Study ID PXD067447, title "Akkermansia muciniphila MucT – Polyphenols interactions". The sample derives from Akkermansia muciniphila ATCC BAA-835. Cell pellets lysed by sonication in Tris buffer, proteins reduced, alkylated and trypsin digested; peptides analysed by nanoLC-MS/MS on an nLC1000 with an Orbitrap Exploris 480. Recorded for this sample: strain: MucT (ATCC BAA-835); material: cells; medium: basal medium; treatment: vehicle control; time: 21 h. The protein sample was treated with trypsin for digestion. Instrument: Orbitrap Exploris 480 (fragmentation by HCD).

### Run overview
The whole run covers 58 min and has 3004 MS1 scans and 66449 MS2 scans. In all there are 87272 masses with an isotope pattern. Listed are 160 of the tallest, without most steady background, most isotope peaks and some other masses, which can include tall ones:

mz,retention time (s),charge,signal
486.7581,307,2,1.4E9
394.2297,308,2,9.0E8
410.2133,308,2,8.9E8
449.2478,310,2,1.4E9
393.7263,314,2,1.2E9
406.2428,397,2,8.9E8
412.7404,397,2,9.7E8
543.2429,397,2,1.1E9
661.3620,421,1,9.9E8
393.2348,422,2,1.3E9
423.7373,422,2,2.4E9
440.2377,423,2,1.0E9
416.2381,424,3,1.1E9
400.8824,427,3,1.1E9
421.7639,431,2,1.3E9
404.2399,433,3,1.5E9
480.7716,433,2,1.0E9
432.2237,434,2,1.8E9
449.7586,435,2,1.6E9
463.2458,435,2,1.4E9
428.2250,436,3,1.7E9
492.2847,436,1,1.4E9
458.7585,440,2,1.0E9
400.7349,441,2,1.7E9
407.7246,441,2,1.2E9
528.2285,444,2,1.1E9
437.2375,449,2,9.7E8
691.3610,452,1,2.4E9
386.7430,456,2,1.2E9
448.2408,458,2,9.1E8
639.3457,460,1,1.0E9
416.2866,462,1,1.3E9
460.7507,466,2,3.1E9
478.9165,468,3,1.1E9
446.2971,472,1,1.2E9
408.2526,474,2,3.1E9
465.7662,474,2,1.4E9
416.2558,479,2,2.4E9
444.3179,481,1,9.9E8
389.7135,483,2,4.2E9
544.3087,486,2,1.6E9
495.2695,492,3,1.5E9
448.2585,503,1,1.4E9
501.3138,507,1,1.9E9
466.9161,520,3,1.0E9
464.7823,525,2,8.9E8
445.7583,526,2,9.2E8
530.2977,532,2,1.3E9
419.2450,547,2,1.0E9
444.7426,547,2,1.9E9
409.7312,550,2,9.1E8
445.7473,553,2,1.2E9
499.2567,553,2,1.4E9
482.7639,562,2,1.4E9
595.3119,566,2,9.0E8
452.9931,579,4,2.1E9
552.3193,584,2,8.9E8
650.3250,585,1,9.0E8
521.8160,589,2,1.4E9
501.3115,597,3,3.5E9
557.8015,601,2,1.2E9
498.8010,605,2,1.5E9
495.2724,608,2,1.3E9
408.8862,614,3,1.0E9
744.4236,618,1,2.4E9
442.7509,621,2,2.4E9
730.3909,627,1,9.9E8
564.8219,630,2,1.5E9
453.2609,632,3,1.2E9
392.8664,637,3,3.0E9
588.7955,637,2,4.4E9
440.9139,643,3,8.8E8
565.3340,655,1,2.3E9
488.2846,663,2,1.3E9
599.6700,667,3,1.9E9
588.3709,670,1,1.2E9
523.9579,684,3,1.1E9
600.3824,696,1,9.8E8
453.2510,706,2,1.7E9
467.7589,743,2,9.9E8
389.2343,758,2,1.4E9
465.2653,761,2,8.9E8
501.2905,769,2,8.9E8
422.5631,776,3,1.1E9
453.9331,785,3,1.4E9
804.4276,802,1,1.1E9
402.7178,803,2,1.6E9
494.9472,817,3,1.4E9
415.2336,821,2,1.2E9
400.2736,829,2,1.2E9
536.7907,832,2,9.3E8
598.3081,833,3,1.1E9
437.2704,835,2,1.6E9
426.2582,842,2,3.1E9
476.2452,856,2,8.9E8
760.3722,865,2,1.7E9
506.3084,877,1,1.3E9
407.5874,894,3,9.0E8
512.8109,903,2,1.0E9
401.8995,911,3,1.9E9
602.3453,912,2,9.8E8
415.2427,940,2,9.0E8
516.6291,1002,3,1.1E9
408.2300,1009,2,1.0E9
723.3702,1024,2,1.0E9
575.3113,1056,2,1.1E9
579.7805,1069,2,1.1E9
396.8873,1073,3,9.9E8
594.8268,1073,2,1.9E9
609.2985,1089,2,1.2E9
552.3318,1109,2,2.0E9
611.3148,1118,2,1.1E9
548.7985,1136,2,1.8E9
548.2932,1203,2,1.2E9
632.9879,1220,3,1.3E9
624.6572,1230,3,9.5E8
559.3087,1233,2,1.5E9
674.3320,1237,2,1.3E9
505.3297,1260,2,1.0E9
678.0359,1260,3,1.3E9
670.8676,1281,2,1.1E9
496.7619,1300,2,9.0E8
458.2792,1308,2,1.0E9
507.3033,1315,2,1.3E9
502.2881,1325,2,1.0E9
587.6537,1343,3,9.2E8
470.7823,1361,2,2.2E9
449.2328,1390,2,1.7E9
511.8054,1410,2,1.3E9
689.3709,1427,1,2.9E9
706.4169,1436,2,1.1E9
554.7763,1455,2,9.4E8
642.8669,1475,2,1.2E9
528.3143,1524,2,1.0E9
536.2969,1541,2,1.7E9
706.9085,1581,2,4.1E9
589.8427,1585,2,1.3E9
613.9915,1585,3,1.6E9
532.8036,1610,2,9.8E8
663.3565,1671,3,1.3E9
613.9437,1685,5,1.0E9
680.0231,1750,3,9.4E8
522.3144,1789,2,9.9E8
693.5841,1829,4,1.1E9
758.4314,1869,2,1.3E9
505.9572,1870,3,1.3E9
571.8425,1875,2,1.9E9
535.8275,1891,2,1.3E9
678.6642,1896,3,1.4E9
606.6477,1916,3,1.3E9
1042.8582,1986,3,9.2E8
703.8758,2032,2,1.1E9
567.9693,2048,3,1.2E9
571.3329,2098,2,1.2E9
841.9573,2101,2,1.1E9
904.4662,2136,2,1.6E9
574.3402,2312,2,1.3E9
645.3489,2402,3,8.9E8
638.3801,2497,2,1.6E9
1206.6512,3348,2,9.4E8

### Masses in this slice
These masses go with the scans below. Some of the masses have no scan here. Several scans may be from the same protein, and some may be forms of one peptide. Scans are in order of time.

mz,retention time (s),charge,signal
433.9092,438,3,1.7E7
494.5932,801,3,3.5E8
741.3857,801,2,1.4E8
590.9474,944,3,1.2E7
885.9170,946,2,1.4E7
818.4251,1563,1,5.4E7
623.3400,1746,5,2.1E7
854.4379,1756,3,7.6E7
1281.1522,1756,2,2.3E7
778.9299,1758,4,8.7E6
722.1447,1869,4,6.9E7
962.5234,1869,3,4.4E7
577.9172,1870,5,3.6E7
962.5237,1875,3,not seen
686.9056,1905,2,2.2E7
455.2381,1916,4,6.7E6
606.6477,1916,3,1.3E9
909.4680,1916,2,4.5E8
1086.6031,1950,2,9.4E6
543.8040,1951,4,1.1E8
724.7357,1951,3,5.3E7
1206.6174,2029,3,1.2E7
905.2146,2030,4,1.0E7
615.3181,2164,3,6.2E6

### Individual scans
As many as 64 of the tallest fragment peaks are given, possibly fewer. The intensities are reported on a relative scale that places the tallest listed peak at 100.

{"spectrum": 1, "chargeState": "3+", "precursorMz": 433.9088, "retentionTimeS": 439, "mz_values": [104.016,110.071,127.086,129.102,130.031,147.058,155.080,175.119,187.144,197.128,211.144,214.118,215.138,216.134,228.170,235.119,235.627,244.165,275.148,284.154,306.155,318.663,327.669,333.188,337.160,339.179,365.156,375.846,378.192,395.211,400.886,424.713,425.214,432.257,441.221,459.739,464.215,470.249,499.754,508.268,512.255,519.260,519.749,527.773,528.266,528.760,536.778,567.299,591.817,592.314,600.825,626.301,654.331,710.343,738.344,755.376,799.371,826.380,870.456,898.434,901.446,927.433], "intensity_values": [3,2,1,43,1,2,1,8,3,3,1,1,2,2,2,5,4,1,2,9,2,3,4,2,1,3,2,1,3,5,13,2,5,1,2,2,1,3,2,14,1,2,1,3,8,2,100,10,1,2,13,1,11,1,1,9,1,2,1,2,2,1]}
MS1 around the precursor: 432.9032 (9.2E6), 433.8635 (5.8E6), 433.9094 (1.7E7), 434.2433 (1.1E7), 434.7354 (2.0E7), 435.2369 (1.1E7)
Shortlist:
1) VKGPGSGRESAVR [99%]
Source protein: Small ribosomal subunit protein uS11 (rpsK, B2UNG4)
What each peak is: y1+ 175.119 | y4+ 432.257 | y9++ 459.739 | y10++ 508.268 | y10+++ 339.179 | y11++ 536.778 | y12++ 600.825 | y12+++ 400.886 | b2+ 228.170 | y9-NH3+ 901.446 | y10-NH3++ 499.754 | y11-H2O++ 527.773 | y11-NH3++ 528.266 | y12-H2O++ 591.817 | y12-NH3++ 592.314 | b2-NH3+ 211.144 | int GP-CO 127.086 | int GP 155.080
Likely also present: ITSPHTGR (2+, m/z 434.73): b2+ 215.138 | y3+ 333.188 | y4+ 470.249 | y5+ 567.299 | y6+ 654.331 | y7+ 755.376

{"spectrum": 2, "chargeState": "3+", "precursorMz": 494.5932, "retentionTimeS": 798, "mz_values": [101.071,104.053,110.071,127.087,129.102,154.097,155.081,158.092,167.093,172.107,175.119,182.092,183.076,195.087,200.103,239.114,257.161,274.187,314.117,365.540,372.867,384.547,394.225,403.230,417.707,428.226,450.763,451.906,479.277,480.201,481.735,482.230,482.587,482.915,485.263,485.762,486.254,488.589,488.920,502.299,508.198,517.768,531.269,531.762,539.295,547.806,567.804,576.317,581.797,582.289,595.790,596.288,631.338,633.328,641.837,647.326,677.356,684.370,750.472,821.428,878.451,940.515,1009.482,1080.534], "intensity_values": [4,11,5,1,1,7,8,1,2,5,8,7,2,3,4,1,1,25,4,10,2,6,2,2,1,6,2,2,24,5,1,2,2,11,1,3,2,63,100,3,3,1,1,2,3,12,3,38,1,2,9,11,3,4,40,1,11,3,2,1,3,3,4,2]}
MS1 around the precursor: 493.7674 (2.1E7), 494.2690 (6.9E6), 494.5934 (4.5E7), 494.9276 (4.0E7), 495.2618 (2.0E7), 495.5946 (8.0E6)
Shortlist:
1) QAMGHGLREVEVR [99%]
Source protein: Small ribosomal subunit protein uS11 (rpsK, B2UNG4)
What each peak is: y1+ 175.119 | y2+ 274.187 | y3+ 403.230 | y4+ 502.299 | y5+ 631.338 | y6++ 394.225 | y7++ 450.763 | y8++ 479.277 | y9++ 547.806 | y10++ 576.317 | y10+++ 384.547 | y11++ 641.837 | y11+++ 428.226 | y12++ 677.356 | y12+++ 451.906 | b2+ 200.103 | y1-NH3+ 158.092 | y2-NH3+ 257.161 | y8-NH3+ 940.515 | y9-NH3++ 539.295 | y10-NH3++ 567.804 | y11-NH3++ 633.328 | b2-H2O+ 182.092 | b2-NH3+ 183.076 | b3-NH3+ 314.117 | b5-NH3+ 508.198 | b8-NH3++ 417.707 | b9-H2O++ 481.735 | b9-NH3++ 482.230 | b10-H2O++ 531.269 | b10-NH3++ 531.762 | b11-H2O++ 595.790 | b11-NH3++ 596.288 | a1+ 101.071 | a2+ 172.107 | precursor-H2O+++ 488.589 | precursor-NH3+++ 488.920 | int GH-CO 167.093 | int GH 195.087 | Imm-M 104.053 | Imm-H 110.071

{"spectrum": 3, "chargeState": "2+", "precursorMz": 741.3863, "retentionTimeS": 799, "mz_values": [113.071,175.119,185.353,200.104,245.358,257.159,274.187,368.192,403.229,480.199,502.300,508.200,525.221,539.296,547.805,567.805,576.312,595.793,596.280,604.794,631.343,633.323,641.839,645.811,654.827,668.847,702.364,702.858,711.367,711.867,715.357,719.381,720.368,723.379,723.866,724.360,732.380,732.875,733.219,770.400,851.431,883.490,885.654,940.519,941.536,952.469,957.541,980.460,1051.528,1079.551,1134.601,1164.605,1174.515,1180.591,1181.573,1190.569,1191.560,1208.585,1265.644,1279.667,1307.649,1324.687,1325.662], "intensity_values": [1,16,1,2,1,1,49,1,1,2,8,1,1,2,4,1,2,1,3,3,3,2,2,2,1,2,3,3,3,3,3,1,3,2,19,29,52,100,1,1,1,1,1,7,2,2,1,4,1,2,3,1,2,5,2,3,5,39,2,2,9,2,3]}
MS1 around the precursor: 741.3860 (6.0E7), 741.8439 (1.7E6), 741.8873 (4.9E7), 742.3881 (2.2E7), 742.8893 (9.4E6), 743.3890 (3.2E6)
Same neutral mass as scan 2, in a different charge state and at about the same time. The peaks in common include scan 2's y1+, y2+, y3+, y4+, y5+, y9++, y10++ and y11++.
Shortlist:
1) QAMGHGLREVEVR [99%]
Source protein: Small ribosomal subunit protein uS11 (rpsK, B2UNG4)
What each peak is: y1+ 175.119 | y2+ 274.187 | y3+ 403.229 | y4+ 502.300 | y5+ 631.343 | y8+ 957.541 | y9++ 547.805 | y10++ 576.312 | y11++ 641.839 | b2+ 200.104 | b5+ 525.221 | b8+ 851.431 | b9+ 980.460 | b10+ 1079.551 | b11+ 1208.585 | b11++ 604.794 | b12+ 1307.649 | y2-NH3+ 257.159 | y7-NH3+ 883.490 | y8-NH3+ 940.519 | y9-NH3++ 539.296 | y10-NH3+ 1134.601 | y10-NH3++ 567.805 | y11-NH3+ 1265.644 | y11-NH3++ 633.323 | y12-NH3++ 668.847 | b5-NH3+ 508.200 | b11-H2O+ 1190.569 | b11-NH3+ 1191.560 | b11-H2O++ 595.793 | b11-NH3++ 596.280 | b12-NH3++ 645.811 | a11+ 1180.591 | precursor-H2O++ 732.380 | precursor-NH3++ 732.875

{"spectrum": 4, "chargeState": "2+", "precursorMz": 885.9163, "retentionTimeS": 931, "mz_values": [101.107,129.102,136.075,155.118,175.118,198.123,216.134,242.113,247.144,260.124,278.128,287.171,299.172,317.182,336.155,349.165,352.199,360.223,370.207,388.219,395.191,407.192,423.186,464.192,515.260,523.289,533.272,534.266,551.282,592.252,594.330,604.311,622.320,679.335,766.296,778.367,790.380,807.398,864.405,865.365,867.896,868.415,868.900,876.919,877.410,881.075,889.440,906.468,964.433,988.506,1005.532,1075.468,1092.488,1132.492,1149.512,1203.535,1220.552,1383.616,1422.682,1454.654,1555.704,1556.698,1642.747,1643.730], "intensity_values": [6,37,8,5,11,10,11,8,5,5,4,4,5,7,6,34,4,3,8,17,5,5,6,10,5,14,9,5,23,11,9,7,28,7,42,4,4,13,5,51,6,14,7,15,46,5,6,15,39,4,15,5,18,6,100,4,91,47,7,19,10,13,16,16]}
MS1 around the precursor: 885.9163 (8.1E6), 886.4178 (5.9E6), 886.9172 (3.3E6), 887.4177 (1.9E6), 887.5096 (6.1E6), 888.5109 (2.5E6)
Shortlist:
1) KSTAYAGQVVC[Propionamide]QDACR [90%]
Source protein: Small ribosomal subunit protein uS11 (rpsK, B2UNG4)
What each peak is: y1+ 175.118 | y2+ 278.128 | y3+ 349.165 | y4+ 464.192 | y5+ 592.252 | y6+ 766.296 | y7+ 865.365 | y8+ 964.433 | y9+ 1092.488 | y10+ 1149.512 | y11+ 1220.552 | y12+ 1383.616 | y13+ 1454.654 | y14+ 1555.704 | b2+ 216.134 | b3+ 317.182 | b4+ 388.219 | b5+ 551.282 | b6+ 622.320 | b7+ 679.335 | b8+ 807.398 | b9+ 906.468 | b10+ 1005.532 | y9-NH3+ 1075.468 | y10-NH3+ 1132.492 | y11-NH3+ 1203.535 | b2-H2O+ 198.123 | b3-H2O+ 299.172 | b4-H2O+ 370.207 | b5-H2O+ 533.272 | b6-H2O+ 604.311 | b8-NH3+ 790.380 | b9-NH3+ 889.440 | b10-NH3+ 988.506 | a1+ 101.107 | a4+ 360.223 | a5+ 523.289 | precursor-H2O++ 876.919 | precursor-NH3++ 877.410 | int STA-H2O 242.113 | int STA 260.124 | int TAY 336.155 | int TAYA 407.192 | int STAY 423.186 | Imm-Y 136.075 | y14+ 13C 1556.698

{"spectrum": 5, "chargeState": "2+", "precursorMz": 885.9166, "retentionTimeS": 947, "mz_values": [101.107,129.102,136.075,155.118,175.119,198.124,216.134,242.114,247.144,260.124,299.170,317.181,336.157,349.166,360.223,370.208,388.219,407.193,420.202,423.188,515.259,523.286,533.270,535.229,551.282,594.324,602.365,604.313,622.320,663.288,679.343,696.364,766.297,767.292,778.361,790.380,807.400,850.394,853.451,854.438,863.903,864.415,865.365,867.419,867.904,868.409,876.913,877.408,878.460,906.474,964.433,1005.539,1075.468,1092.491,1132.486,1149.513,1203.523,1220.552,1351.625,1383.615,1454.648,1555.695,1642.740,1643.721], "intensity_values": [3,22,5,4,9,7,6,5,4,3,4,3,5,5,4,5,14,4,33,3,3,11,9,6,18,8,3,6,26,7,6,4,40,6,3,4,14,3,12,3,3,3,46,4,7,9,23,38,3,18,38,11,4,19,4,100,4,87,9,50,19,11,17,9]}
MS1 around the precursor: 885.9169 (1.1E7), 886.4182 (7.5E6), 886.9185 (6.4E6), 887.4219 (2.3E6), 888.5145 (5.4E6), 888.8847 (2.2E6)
The same precursor as scan 4 and at about the same time. A modification may sit on another residue here, which would move the fragments between the two sites. Shared peaks include scan 4's y7+, y8+, y9+, y10+, y11+, y12+, y13+ and y14+.
Shortlist:
1) KSTAYAGQVVCQDAC[Propionamide]R [90%]
Source protein: Small ribosomal subunit protein uS11 (rpsK, B2UNG4)
What each peak is: y1+ 175.119 | y2+ 349.166 | y3+ 420.202 | y4+ 535.229 | y5+ 663.288 | y6+ 766.297 | y7+ 865.365 | y8+ 964.433 | y9+ 1092.491 | y10+ 1149.513 | y11+ 1220.552 | y12+ 1383.615 | y13+ 1454.648 | y14+ 1555.695 | y15+ 1642.740 | b2+ 216.134 | b3+ 317.181 | b4+ 388.219 | b5+ 551.282 | b6+ 622.320 | b7+ 679.343 | b8+ 807.400 | b9+ 906.474 | b10+ 1005.539 | b13+ 1351.625 | y9-NH3+ 1075.468 | y10-NH3+ 1132.486 | y11-NH3+ 1203.523 | b2-H2O+ 198.124 | b3-H2O+ 299.170 | b4-H2O+ 370.208 | b5-H2O+ 533.270 | b6-H2O+ 604.313 | b8-NH3+ 790.380 | a1+ 101.107 | a4+ 360.223 | a5+ 523.286 | a6+ 594.324 | precursor-H2O++ 876.913 | precursor-NH3++ 877.408 | int STA-H2O 242.114 | int STA 260.124 | int TAY 336.157 | int TAYA 407.193 | int STAY 423.188 | Imm-Y 136.075

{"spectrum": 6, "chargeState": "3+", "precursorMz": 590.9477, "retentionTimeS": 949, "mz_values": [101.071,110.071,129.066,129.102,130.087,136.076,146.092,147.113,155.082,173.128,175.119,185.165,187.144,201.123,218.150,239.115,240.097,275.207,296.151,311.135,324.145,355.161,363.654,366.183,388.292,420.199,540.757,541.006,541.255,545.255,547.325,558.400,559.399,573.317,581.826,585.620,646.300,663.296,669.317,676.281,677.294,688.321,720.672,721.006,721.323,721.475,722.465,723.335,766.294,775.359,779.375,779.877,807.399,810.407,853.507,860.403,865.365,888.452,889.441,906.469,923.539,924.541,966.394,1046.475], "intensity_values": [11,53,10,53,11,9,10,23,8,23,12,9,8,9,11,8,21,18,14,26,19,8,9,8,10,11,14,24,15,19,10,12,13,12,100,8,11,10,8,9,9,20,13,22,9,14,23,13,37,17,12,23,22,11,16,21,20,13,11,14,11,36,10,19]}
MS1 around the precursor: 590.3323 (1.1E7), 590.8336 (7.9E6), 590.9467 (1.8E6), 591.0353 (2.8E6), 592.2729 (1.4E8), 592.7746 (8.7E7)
Shortlist:
1) KSTAYAGQVVCQDAC[Propionamide]R [40%]
Source protein: Small ribosomal subunit protein uS11 (rpsK, B2UNG4), if the peptide is right
What each peak is: y1+ 175.119 | y3+ 420.199 | y6+ 766.294 | y7+ 865.365 | b8+ 807.399 | b9+ 906.469 | b9-H2O+ 888.452 | b9-NH3+ 889.441 | Imm-Q 101.071 | Imm-Y 136.076

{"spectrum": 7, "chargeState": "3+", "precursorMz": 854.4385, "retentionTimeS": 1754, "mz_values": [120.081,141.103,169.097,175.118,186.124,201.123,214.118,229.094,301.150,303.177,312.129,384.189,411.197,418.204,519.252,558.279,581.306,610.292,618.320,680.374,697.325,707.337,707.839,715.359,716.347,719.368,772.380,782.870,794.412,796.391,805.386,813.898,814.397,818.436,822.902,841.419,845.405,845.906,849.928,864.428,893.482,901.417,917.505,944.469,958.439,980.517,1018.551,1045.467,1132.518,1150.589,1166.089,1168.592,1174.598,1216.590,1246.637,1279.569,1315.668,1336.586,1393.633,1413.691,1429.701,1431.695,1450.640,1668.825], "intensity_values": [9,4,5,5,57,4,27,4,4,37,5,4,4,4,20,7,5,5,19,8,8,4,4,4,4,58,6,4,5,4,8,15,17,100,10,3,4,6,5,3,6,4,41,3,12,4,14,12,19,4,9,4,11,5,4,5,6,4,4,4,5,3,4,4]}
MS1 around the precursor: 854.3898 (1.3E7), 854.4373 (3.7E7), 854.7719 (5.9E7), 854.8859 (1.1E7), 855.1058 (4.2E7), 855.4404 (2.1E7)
Shortlist:
1) NVSTGVVHVSSTFNNTVVTVTDQR [99%]
Source protein: Small ribosomal subunit protein uS11 (rpsK, B2UNG4)
What each peak is: y1+ 175.118 | y2+ 303.177 | y3+ 418.204 | y4+ 519.252 | y5+ 618.320 | y6+ 719.368 | y7+ 818.436 | y8+ 917.505 | y9+ 1018.551 | y11+ 1246.637 | y15+ 1668.825 | y22++ 1174.598 | b2+ 214.118 | b3+ 301.150 | b8+ 794.412 | b9+ 893.482 | b10+ 980.517 | b12+ 1168.592 | b13+ 1315.668 | b14+ 1429.701 | b14++ 715.359 | b15++ 772.380 | b16++ 822.902 | y17-NH3++ 944.469 | y22-NH3++ 1166.089 | b4-H2O+ 384.189 | b12-H2O+ 1150.589 | b16-H2O++ 813.898 | a2+ 186.124 | int TV 201.123 | int NN 229.094 | int HVSS 411.197 | Imm-F 120.081 | b16-H2O++ 13C 814.397
Likely also present: GSLGGGFSSGGFSGGSFSR (2+, m/z 854.39): y6+ 610.292 | y7+ 697.325 | y9+ 901.417 | y10+ 958.439 | y11+ 1045.467 | y13+ 1279.569 | y14+ 1336.586 | y16+ 1450.640

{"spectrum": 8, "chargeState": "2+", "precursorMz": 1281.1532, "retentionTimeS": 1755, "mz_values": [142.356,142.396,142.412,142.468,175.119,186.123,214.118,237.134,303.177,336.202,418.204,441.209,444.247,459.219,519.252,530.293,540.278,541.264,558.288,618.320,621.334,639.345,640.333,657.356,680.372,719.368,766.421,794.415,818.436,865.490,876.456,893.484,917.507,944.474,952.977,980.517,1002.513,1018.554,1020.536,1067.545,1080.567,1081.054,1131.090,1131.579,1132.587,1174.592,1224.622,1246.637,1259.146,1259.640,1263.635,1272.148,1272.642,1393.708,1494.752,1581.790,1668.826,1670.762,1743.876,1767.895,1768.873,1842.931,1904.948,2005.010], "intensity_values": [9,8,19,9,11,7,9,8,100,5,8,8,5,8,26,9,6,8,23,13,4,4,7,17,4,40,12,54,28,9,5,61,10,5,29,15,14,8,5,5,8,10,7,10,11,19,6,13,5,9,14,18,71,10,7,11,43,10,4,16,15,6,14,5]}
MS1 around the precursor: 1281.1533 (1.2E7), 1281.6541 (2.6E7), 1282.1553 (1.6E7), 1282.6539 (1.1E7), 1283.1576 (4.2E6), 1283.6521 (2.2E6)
Same neutral mass as scan 7, at another charge and at about the same time. The peaks in common include scan 7's y5+, y6+, y7+, y8+, y9+, y11+, y15+ and y22++.
Shortlist:
1) NVSTGVVHVSSTFNNTVVTVTDQR [99%]
Source protein: Small ribosomal subunit protein uS11 (rpsK, B2UNG4)
What each peak is: y1+ 175.119 | y2+ 303.177 | y3+ 418.204 | y4+ 519.252 | y5+ 618.320 | y6+ 719.368 | y7+ 818.436 | y8+ 917.507 | y9+ 1018.554 | y10+ 1132.587 | y11+ 1246.637 | y12+ 1393.708 | y13+ 1494.752 | y14+ 1581.790 | y15+ 1668.826 | y16+ 1767.895 | y17+ 1904.948 | y17++ 952.977 | y18++ 1002.513 | y22++ 1174.592 | b2+ 214.118 | b5+ 459.219 | b6+ 558.288 | b7+ 657.356 | b8+ 794.415 | b9+ 893.484 | b10+ 980.517 | b11+ 1067.545 | b17+ 1743.876 | b18+ 1842.931 | b5-H2O+ 441.209 | b6-H2O+ 540.278 | b6-NH3+ 541.264 | b7-H2O+ 639.345 | b7-NH3+ 640.333 | b9-NH3+ 876.456 | a2+ 186.123 | a6+ 530.293 | a8+ 766.421 | a9+ 865.490 | precursor-H2O++ 1272.148 | precursor-NH3++ 1272.642 | int VH 237.134 | int VVH 336.202

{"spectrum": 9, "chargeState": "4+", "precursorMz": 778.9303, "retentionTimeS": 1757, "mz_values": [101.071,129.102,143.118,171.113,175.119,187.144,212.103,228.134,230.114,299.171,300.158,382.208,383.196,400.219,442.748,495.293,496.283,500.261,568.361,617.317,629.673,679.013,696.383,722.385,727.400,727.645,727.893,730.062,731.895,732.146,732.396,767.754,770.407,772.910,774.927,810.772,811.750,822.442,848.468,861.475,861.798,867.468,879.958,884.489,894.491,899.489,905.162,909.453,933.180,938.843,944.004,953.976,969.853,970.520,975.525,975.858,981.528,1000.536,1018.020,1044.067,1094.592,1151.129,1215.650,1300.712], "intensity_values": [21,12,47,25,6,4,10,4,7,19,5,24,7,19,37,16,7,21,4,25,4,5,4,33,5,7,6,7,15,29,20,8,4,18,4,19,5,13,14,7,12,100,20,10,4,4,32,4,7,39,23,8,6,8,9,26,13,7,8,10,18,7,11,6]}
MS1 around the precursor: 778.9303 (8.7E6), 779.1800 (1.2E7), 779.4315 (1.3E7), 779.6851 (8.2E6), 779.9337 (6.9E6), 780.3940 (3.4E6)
Shortlist:
1) AVQTIGIEITSIKDVTPIPHN[Deamidated]GCRPPKAR [98%]
Source protein: Small ribosomal subunit protein uS11 (rpsK, B2UNG4)
What each peak is: y1+ 175.119 | y5+ 568.361 | y8+ 884.489 | y8++ 442.748 | y9++ 500.261 | y11++ 617.317 | y13++ 722.385 | y14++ 772.910 | y15++ 822.442 | y16++ 879.958 | y17++ 944.004 | y17+++ 629.673 | y19++ 1044.067 | y19+++ 696.383 | y20++ 1094.592 | y20+++ 730.062 | y21++ 1151.129 | y21+++ 767.754 | y22++ 1215.650 | y22+++ 810.772 | y23+++ 848.468 | y24++ 1300.712 | y24+++ 867.468 | y25+++ 905.162 | y26+++ 938.843 | y27+++ 981.528 | b2+ 171.113 | b3+ 299.171 | b4+ 400.219 | b4-H2O+ 382.208 | b4-NH3+ 383.196 | b5-H2O+ 495.293 | a2+ 143.118 | int QT-H2O 212.103 | int VQ 228.134 | int QT 230.114 | int GIE 300.158 | Imm-Q 101.071

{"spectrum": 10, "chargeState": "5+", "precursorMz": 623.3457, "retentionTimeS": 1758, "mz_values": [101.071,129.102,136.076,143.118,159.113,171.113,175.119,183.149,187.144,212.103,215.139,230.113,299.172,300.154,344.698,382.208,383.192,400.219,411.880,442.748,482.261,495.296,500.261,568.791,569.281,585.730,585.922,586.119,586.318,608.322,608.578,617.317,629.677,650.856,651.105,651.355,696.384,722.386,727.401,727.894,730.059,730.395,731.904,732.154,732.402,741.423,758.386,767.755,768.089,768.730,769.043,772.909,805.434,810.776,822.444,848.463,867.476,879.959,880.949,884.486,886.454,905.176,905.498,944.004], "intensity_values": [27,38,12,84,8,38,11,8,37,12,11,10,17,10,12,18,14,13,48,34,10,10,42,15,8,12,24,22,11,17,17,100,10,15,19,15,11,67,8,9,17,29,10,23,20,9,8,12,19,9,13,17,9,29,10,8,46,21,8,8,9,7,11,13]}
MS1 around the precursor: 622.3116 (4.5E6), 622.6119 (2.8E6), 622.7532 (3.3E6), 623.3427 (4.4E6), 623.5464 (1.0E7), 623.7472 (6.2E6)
Same neutral mass as scan 9, at another charge and at about the same time. The peaks in common include scan 9's y17++, y17+++, y19+++, y20+++, y21+++, y22+++, y23+++ and y24+++.
Shortlist:
1) AVQTIGIEITSIKDVTPIPHN[Deamidated]GCRPPKAR [98%]
Source protein: Small ribosomal subunit protein uS11 (rpsK, B2UNG4)
What each peak is: y1+ 175.119 | y8+ 884.486 | y8++ 442.748 | y9++ 500.261 | y10++ 568.791 | y11++ 617.317 | y11+++ 411.880 | y13++ 722.386 | y14++ 772.909 | y15++ 822.444 | y16++ 879.959 | y17++ 944.004 | y17+++ 629.677 | y19+++ 696.384 | y20+++ 730.059 | y21+++ 767.755 | y22+++ 810.776 | y23+++ 848.463 | y24+++ 867.476 | b2+ 171.113 | b3+ 299.172 | b4+ 400.219 | b4-H2O+ 382.208 | b4-NH3+ 383.192 | b5-H2O+ 495.296 | a2+ 143.118 | int TI-CO 187.144 | int QT-H2O 212.103 | int TI 215.139 | int QT 230.113 | int GIE 300.154 | Imm-Q 101.071 | y20+++ 13C 730.395 | y21+++ 13C 768.089

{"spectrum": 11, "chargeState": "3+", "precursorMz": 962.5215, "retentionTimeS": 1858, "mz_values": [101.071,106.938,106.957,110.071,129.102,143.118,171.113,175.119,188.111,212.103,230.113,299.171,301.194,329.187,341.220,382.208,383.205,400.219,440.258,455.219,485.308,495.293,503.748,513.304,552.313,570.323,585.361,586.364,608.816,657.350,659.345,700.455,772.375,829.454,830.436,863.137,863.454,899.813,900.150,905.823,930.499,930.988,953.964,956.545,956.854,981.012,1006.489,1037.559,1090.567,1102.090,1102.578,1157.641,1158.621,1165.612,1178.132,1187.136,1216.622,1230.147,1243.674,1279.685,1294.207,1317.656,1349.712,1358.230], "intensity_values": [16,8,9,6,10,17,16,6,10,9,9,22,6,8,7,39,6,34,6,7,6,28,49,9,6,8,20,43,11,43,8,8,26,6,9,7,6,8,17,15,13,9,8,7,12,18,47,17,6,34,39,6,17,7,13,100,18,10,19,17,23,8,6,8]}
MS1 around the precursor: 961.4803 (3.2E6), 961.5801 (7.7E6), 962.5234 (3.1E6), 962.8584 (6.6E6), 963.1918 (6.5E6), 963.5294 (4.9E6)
Against scan 9, this peptide measures about 227.15 Da lighter. Recurring here: that scan's b2+, b3+ and b4+. Moved by the same mass, divided by the ion's charge: that scan's y5+ to 341.220 (y3+ here), y8+ to 657.350 (y6+ here), y11++ to 503.748 (y9++ here), y13++ to 608.816 (y11++ here), y14++ to 659.345 (y12++ here).
Shortlist:
1) AVQTIGIEITSIKDVTPIPHN[Deamidated]GCRPPK [99%]
Source protein: Small ribosomal subunit protein uS11 (rpsK, B2UNG4)
What each peak is: y3+ 341.220 | y6+ 657.350 | y7+ 772.375 | y8++ 455.219 | y9+ 1006.489 | y9++ 503.748 | y11+ 1216.622 | y11++ 608.816 | y12+ 1317.656 | y12++ 659.345 | y15++ 830.436 | y17++ 930.499 | y18++ 981.012 | y19++ 1037.559 | y20++ 1102.090 | y21++ 1158.621 | y22++ 1187.136 | y23++ 1243.674 | y24++ 1294.207 | y24+++ 863.137 | y25++ 1358.230 | y25+++ 905.823 | b2+ 171.113 | b3+ 299.171 | b4+ 400.219 | b5+ 513.304 | b6+ 570.323 | y1-H2O+ 129.102 | y22-H2O++ 1178.132 | y25-NH3++ 1349.712 | b4-H2O+ 382.208 | b5-H2O+ 495.293 | b6-H2O+ 552.313 | a2+ 143.118 | a5+ 485.308 | precursor-NH3+++ 956.854 | int QT-H2O 212.103 | int QT 230.113 | Imm-Q 101.071 | Imm-H 110.071

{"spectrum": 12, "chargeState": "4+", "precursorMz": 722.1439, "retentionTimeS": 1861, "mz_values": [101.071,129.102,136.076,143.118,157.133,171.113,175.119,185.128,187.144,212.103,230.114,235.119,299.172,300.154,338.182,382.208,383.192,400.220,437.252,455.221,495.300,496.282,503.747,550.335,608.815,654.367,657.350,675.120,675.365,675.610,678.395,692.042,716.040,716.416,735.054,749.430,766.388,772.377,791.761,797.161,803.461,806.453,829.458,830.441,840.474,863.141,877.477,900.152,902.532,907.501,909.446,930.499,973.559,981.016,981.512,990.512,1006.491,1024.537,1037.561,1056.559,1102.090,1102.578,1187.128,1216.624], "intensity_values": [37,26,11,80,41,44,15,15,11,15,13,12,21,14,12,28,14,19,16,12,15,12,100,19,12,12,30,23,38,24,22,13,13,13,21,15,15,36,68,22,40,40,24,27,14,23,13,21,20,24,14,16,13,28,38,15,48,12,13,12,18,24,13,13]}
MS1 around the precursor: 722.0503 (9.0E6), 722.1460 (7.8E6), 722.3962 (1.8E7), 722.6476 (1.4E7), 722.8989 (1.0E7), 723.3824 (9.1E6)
The same neutral mass as scan 11, in a different charge state and at about the same time. The peaks in common include that scan's y11++, y15++, y17++, y18++, y19++, y20++, y22++ and y24+++.
Shortlist:
1) AVQTIGIEITSIKDVTPIPHN[Deamidated]GCRPPK [98%]
Source protein: Small ribosomal subunit protein uS11 (rpsK, B2UNG4)
What each peak is: y6+ 657.350 | y7+ 772.377 | y8+ 909.446 | y8++ 455.221 | y9+ 1006.491 | y9++ 503.747 | y11+ 1216.624 | y11++ 608.815 | y14++ 766.388 | y15++ 830.441 | y17++ 930.499 | y18++ 981.016 | y19++ 1037.561 | y19+++ 692.042 | y20++ 1102.090 | y20+++ 735.054 | y22++ 1187.128 | y22+++ 791.761 | y23+++ 829.458 | y24+++ 863.141 | b2+ 171.113 | b3+ 299.172 | b4+ 400.220 | y1-H2O+ 129.102 | b4-H2O+ 382.208 | b4-NH3+ 383.192 | b5-H2O+ 495.300 | b5-NH3+ 496.282 | a2+ 143.118 | int QT-H2O 212.103 | int QT 230.114 | int PH 235.119 | int GIE 300.154 | Imm-Q 101.071 | y18++ 13C 981.512

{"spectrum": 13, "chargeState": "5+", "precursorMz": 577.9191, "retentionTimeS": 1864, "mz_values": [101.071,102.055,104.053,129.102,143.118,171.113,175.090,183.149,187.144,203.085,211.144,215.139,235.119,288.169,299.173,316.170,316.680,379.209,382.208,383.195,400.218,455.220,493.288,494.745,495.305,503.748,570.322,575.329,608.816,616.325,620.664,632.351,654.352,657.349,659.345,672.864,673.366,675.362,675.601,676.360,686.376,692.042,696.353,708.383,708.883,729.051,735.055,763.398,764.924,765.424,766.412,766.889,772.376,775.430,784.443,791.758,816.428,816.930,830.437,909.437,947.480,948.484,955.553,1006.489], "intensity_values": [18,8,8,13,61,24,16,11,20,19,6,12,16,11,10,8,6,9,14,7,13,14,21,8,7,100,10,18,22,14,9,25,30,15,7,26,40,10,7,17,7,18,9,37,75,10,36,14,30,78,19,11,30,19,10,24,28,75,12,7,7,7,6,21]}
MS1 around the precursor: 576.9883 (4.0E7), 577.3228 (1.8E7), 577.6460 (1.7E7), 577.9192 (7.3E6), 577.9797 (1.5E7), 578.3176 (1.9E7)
Same neutral mass as scan 12, at another charge and at about the same time. Shared peaks include that scan's y8++, y9+, y9++, y11++, y15++, y19+++, y20+++ and y22+++.
Shortlist:
1) AVQTIGIEITSIKDVTPIPHN[Deamidated]GCRPPK [98%]
Source protein: Small ribosomal subunit protein uS11 (rpsK, B2UNG4)
What each peak is: y6+ 657.349 | y7+ 772.376 | y8+ 909.437 | y8++ 455.220 | y9+ 1006.489 | y9++ 503.748 | y11++ 608.816 | y12++ 659.345 | y15++ 830.437 | y17+++ 620.664 | y18+++ 654.352 | y19+++ 692.042 | y20+++ 735.055 | y22+++ 791.758 | b2+ 171.113 | b3+ 299.173 | b4+ 400.218 | b6+ 570.322 | y1-H2O+ 129.102 | b4-H2O+ 382.208 | b4-NH3+ 383.195 | a2+ 143.118 | int PI-CO 183.149 | int TI-CO 187.144 | int PI 211.144 | int TI 215.139 | int PH 235.119 | Imm-Q 101.071 | Imm-E 102.055

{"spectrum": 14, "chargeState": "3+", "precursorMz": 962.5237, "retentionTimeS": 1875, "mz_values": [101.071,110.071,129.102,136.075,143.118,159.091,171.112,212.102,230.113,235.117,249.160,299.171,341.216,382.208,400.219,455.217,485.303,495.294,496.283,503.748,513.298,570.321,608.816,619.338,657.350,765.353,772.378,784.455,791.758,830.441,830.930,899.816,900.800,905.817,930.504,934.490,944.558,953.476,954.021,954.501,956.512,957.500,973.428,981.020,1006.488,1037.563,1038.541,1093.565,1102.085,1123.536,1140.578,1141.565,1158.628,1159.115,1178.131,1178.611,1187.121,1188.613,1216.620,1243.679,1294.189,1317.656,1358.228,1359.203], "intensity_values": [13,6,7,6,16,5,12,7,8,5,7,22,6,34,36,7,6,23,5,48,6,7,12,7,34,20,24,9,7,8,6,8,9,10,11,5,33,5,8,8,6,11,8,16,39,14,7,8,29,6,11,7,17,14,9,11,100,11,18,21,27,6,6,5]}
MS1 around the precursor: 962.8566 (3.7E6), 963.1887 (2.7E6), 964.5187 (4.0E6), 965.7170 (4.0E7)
Same neutral mass as scan 12, in a different charge state and at about the same time. Shared peaks include scan 12's y11+, y11++, y15++, y17++, y18++, y19++, y20++ and y22++.
Shortlist:
1) AVQTIGIEITSIKDVTPIPHN[Deamidated]GCRPPK [99%]
Source protein: Small ribosomal subunit protein uS11 (rpsK, B2UNG4)
What each peak is: y3+ 341.216 | y4++ 249.160 | y6+ 657.350 | y7+ 772.378 | y8++ 455.217 | y9+ 1006.488 | y9++ 503.748 | y11+ 1216.620 | y11++ 608.816 | y12+ 1317.656 | y15++ 830.441 | y17++ 930.504 | y18++ 981.020 | y19++ 1037.563 | y20++ 1102.085 | y21++ 1158.628 | y22++ 1187.121 | y23++ 1243.679 | y24++ 1294.189 | y25++ 1358.228 | y25+++ 905.817 | b2+ 171.112 | b3+ 299.171 | b4+ 400.219 | b5+ 513.298 | b6+ 570.321 | y1-H2O+ 129.102 | y20-NH3++ 1093.565 | y22-H2O++ 1178.131 | y22-NH3++ 1178.611 | b4-H2O+ 382.208 | b5-H2O+ 495.294 | b5-NH3+ 496.283 | a2+ 143.118 | precursor-H2O+++ 956.512 | int QT-H2O 212.102 | int QT 230.113 | int PH 235.117 | Imm-Q 101.071 | Imm-H 110.071

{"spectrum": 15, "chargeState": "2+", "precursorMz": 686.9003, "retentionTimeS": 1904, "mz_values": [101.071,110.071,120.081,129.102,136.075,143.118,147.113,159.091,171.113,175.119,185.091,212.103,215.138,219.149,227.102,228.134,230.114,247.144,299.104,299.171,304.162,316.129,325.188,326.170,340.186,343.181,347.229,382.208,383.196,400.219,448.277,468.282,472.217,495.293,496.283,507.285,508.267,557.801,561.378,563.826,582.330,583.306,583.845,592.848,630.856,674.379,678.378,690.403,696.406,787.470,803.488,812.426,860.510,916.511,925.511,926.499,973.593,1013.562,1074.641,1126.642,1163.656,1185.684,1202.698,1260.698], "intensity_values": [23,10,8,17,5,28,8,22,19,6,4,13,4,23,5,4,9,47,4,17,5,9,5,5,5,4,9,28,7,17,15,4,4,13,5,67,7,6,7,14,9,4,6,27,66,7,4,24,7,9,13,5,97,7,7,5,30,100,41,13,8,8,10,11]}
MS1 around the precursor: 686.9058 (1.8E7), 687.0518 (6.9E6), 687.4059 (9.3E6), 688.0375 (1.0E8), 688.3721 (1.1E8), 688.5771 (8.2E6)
Relative to scan 11, the neutral mass is about 1512.76 Da lighter. Recurring here: that scan's b2+, b3+ and b4+.
Shortlist:
1) AVQTIGIEITSIK [90%]
Source protein: Small ribosomal subunit protein uS11 (rpsK, B2UNG4)
What each peak is: y1+ 147.113 | y3+ 347.229 | y4+ 448.277 | y6+ 690.403 | y7+ 803.488 | y8+ 860.510 | y9+ 973.593 | y10+ 1074.641 | y11+ 1202.698 | b2+ 171.113 | b3+ 299.171 | b4+ 400.219 | y1-H2O+ 129.102 | y11-H2O++ 592.848 | b4-H2O+ 382.208 | b4-NH3+ 383.196 | b5-H2O+ 495.293 | a2+ 143.118 | int QT-H2O 212.103 | int TI 215.138 | int VQ 228.134 | int QT 230.114 | Imm-Q 101.071

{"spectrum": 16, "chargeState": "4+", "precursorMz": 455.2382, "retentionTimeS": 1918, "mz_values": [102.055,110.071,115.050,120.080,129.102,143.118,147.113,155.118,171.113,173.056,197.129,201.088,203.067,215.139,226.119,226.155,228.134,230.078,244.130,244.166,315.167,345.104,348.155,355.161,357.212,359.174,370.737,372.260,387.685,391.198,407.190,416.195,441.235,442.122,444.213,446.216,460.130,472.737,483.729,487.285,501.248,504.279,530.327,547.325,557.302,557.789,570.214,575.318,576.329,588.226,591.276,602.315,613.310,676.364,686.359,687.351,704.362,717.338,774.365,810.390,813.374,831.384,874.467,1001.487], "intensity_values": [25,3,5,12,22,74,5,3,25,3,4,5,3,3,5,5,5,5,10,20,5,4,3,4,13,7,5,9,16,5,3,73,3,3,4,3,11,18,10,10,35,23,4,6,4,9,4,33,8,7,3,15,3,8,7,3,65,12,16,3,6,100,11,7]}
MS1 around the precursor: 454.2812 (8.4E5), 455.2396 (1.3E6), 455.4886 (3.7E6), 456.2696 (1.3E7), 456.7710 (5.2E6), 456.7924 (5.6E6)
Shortlist:
1) KDIFAELGLGGDDDKPK [99%]
Source protein: Small ribosomal subunit protein uS11 (rpsK, B2UNG4)
What each peak is: y1+ 147.113 | y2+ 244.166 | y3+ 372.260 | y4+ 487.285 | y5+ 602.315 | y6+ 717.338 | y6++ 359.174 | y7+ 774.365 | y7++ 387.685 | y8+ 831.384 | y8++ 416.195 | y9++ 472.737 | y10+ 1001.487 | y10++ 501.248 | y11++ 557.789 | b2+ 244.130 | b3+ 357.212 | b4+ 504.279 | b5+ 575.318 | b6+ 704.362 | b8+ 874.467 | y1-H2O+ 129.102 | y2-H2O+ 226.155 | y8-H2O+ 813.374 | y8-H2O++ 407.190 | y12-H2O++ 613.310 | b2-H2O+ 226.119 | b5-H2O+ 557.302 | a5+ 547.325 | a6+ 676.364 | int GG 115.050 | int LG-CO 143.118 | int LG 171.113 | int GD 173.056 | int AE 201.088 | int GLG 228.134 | int GGD 230.078 | int GGDD 345.104 | int FAE 348.155 | Imm-E 102.055 | Imm-F 120.080

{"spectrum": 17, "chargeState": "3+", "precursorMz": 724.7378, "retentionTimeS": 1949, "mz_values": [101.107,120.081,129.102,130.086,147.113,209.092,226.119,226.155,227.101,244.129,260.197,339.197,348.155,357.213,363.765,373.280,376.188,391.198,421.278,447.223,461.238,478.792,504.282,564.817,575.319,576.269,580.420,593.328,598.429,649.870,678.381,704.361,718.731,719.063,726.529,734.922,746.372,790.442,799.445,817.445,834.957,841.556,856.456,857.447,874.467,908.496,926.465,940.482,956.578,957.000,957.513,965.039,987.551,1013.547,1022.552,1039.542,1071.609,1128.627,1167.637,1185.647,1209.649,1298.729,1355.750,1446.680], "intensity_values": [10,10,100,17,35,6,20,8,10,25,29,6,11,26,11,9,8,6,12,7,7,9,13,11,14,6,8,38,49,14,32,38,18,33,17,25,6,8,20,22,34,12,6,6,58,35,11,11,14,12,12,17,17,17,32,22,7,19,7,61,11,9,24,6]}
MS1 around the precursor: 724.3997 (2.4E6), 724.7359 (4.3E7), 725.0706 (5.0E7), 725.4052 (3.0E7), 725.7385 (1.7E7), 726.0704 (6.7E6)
Relative to scan 16, the neutral mass is about 354.27 Da heavier. The peaks in common include that scan's b2+, b3+, b4+, b5+, b6+, b8+ and y1+. Shifted by that mass: that scan's y2+ to 598.429 (y5+ here), y3+ to 726.529 (y6+ here), y4+ to 841.556 (y7+ here), y5+ to 956.578 (y8+ here), y6+ to 1071.609 (y9+ here).
Shortlist:
1) KDIFAELGLGGDDDKPKILK [99%]
Source protein: Small ribosomal subunit protein uS11 (rpsK, B2UNG4)
What each peak is: y1+ 147.113 | y2+ 260.197 | y3+ 373.280 | y5+ 598.429 | y6+ 726.529 | y6++ 363.765 | y7+ 841.556 | y7++ 421.278 | y8+ 956.578 | y8++ 478.792 | y9+ 1071.609 | y10+ 1128.627 | y10++ 564.817 | y11+ 1185.647 | y11++ 593.328 | y12+ 1298.729 | y12++ 649.870 | y13+ 1355.750 | y13++ 678.381 | y14++ 734.922 | y15++ 799.445 | y16++ 834.957 | y17++ 908.496 | y18++ 965.039 | y19++ 1022.552 | b2+ 244.129 | b3+ 357.213 | b4+ 504.282 | b5+ 575.319 | b6+ 704.361 | b7+ 817.445 | b8+ 874.467 | b9+ 987.551 | b14+ 1446.680 | b18++ 957.000 | b19++ 1013.547 | y1-H2O+ 129.102 | y1-NH3+ 130.086 | y11-H2O+ 1167.637 | y15-H2O++ 790.442 | b2-H2O+ 226.119 | b2-NH3+ 227.101 | b8-H2O+ 856.456 | b8-NH3+ 857.447 | a1+ 101.107 | precursor-H2O+++ 718.731 | precursor-NH3+++ 719.063 | int KP 226.155 | int FAE 348.155 | int DIF 376.188 | int DIFA 447.223 | int IFAE 461.238 | Imm-F 120.081

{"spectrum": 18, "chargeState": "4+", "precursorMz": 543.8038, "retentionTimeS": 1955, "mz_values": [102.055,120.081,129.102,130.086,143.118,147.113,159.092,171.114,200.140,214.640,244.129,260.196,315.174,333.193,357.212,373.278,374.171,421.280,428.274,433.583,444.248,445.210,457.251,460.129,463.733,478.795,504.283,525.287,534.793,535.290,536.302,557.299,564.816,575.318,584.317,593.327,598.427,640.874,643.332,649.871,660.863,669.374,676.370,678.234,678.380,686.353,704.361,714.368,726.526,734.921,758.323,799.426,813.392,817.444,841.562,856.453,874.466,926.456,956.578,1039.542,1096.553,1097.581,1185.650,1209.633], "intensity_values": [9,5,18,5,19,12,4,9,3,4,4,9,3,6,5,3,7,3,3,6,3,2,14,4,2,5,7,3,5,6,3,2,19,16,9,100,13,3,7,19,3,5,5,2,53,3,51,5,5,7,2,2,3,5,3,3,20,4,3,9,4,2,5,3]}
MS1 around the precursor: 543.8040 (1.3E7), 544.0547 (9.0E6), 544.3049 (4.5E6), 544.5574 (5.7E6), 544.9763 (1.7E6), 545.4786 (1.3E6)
The same neutral mass as scan 17, at another charge and at about the same time. Shared peaks include scan 17's y8+, y8++, y10++, y11+, y11++, y12++, y13++ and y14++.
Shortlist:
1) KDIFAELGLGGDDDKPKILK [99%]
Source protein: Small ribosomal subunit protein uS11 (rpsK, B2UNG4)
What each peak is: y1+ 147.113 | y2+ 260.196 | y3+ 373.278 | y5+ 598.427 | y6+ 726.526 | y7+ 841.562 | y7++ 421.280 | y8+ 956.578 | y8++ 478.795 | y9++ 536.302 | y10++ 564.816 | y11+ 1185.650 | y11++ 593.327 | y12++ 649.871 | y12+++ 433.583 | y13++ 678.380 | y14++ 734.921 | b2+ 244.129 | b3+ 357.212 | b4+ 504.283 | b5+ 575.318 | b6+ 704.361 | b7+ 817.444 | b8+ 874.466 | y1-H2O+ 129.102 | y1-NH3+ 130.086 | y11-H2O++ 584.317 | y12-H2O++ 640.874 | y13-H2O++ 669.374 | b5-H2O+ 557.299 | b6-H2O+ 686.353 | b7-H2O+ 799.426 | b8-H2O+ 856.453 | a6+ 676.370 | int LG-CO 143.118 | int LG 171.114 | Imm-E 102.055 | Imm-F 120.081

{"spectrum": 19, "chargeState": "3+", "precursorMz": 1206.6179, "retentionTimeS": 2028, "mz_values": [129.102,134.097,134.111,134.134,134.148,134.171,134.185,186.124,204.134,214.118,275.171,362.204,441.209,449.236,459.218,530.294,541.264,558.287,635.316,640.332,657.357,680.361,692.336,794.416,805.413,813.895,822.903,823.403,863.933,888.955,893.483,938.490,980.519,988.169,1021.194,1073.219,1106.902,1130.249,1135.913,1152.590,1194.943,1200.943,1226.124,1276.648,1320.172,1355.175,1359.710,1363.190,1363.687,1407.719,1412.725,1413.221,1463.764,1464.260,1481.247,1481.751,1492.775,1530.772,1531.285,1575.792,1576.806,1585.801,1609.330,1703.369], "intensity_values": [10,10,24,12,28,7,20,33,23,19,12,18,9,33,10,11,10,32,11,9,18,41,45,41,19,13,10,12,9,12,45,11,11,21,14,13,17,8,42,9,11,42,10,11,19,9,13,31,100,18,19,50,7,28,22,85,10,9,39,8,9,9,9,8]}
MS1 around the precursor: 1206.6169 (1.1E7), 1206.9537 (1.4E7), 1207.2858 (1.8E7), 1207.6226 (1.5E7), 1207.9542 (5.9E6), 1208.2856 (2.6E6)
Relative to scan 7, the neutral mass is about 1056.54 Da heavier. The peaks in common include scan 7's b2+, b8+, b9+, b10+ and b16++. Moved by the same mass: scan 7's y2+ to 1359.710 (y13+ here), y4+ to 1575.792 (y15+ here).
Shortlist:
1) NVSTGVVHVSSTFNNTVVTVTDQRGNVIGWSSAGK [99%]
Source protein: Small ribosomal subunit protein uS11 (rpsK, B2UNG4)
What each peak is: y2+ 204.134 | y3+ 275.171 | y4+ 362.204 | y5+ 449.236 | y6+ 635.316 | y7+ 692.336 | y8+ 805.413 | y13+ 1359.710 | y13++ 680.361 | y15+ 1575.792 | y26++ 1363.190 | y27++ 1412.725 | y28++ 1481.247 | y29++ 1530.772 | b2+ 214.118 | b5+ 459.218 | b6+ 558.287 | b7+ 657.357 | b8+ 794.416 | b9+ 893.483 | b10+ 980.519 | b16++ 822.903 | b28++ 1463.764 | y1-H2O+ 129.102 | b5-H2O+ 441.209 | b6-NH3+ 541.264 | b7-NH3+ 640.332 | b16-H2O++ 813.895 | b17-NH3++ 863.933 | b30-NH3++ 1576.806 | a2+ 186.124 | a6+ 530.294 | precursor-NH3+++ 1200.943 | b16++ 13C 823.403 | y27++ 13C 1413.221

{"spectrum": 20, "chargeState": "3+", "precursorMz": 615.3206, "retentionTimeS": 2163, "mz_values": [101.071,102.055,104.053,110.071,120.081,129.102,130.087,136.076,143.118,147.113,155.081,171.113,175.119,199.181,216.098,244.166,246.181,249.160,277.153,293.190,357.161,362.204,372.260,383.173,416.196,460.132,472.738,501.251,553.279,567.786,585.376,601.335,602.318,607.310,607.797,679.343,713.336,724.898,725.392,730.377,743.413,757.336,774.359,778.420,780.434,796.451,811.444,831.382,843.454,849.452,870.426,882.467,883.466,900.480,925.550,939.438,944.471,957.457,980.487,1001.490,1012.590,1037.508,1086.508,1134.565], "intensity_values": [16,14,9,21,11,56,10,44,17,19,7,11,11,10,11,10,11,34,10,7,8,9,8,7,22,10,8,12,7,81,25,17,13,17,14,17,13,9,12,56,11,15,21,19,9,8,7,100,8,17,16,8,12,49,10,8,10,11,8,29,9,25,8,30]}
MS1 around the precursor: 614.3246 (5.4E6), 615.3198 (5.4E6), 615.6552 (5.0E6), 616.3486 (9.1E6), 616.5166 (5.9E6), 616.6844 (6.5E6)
Shortlist:
1) [Delta:H(2)C(2)]-KDIFAELGLGGDDDKPK [30%]
Source protein: Small ribosomal subunit protein uS11 (rpsK, B2UNG4), if the peptide is right
What each peak is: y1+ 147.113 | y2+ 244.166 | y3+ 372.260 | y5+ 602.318 | y7+ 774.359 | y8+ 831.382 | y8++ 416.196 | y9+ 944.471 | y9++ 472.738 | y10+ 1001.490 | y10++ 501.251 | b5+ 601.335 | b6+ 730.377 | b7+ 843.454 | b8+ 900.480 | b13++ 679.343 | y1-H2O+ 129.102 | y1-NH3+ 130.087 | y7-NH3+ 757.336 | b8-H2O+ 882.467 | b8-NH3+ 883.466 | int LG-CO 143.118 | int LG 171.113 | Imm-E 102.055 | Imm-F 120.081

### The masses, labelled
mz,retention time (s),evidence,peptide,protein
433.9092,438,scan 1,VKGPGSGRESAVR,rpsK
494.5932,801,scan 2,QAMGHGLREVEVR,rpsK
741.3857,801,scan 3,QAMGHGLREVEVR,rpsK
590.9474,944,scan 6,KSTAYAGQVVCQDAC[Propionamide]R (only a guess),"rpsK, if the peptide is right"
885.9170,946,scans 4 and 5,KSTAYAGQVVC[Propionamide]QDACR,rpsK
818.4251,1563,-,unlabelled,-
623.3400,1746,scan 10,AVQTIGIEITSIKDVTPIPHN[Deamidated]GCRPPKAR,rpsK
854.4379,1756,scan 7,NVSTGVVHVSSTFNNTVVTVTDQR,rpsK
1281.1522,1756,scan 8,NVSTGVVHVSSTFNNTVVTVTDQR,rpsK
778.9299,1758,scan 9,AVQTIGIEITSIKDVTPIPHN[Deamidated]GCRPPKAR,rpsK
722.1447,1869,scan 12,AVQTIGIEITSIKDVTPIPHN[Deamidated]GCRPPK,rpsK
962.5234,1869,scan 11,AVQTIGIEITSIKDVTPIPHN[Deamidated]GCRPPK,rpsK
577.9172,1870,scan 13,AVQTIGIEITSIKDVTPIPHN[Deamidated]GCRPPK,rpsK
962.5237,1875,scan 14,AVQTIGIEITSIKDVTPIPHN[Deamidated]GCRPPK,rpsK
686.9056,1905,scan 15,AVQTIGIEITSIK,rpsK
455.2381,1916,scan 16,KDIFAELGLGGDDDKPK,rpsK
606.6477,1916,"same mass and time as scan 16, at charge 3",KDIFAELGLGGDDDKPK,rpsK
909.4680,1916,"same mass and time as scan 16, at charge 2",KDIFAELGLGGDDDKPK,rpsK
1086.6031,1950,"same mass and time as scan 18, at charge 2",KDIFAELGLGGDDDKPKILK,rpsK
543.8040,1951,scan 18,KDIFAELGLGGDDDKPKILK,rpsK
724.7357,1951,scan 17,KDIFAELGLGGDDDKPKILK,rpsK
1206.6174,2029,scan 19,NVSTGVVHVSSTFNNTVVTVTDQRGNVIGWSSAGK,rpsK
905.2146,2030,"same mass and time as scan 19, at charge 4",NVSTGVVHVSSTFNNTVVTVTDQRGNVIGWSSAGK,rpsK
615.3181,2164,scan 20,[Delta:H(2)C(2)]-KDIFAELGLGGDDDKPK (only a guess),"rpsK, if the peptide is right"

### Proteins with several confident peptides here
- Scans 1, 2, 3, 4, 5, 7, 8, 9, 10, 11, 12, 13, 14, 15, 16, 17, 18 and 19: 10 peptides of Small ribosomal subunit protein uS11 (rpsK, B2UNG4). These scans cover residues 44-63, 69-103 and 111-181 of its 183 residues. Scans 6 and 20 may belong here too.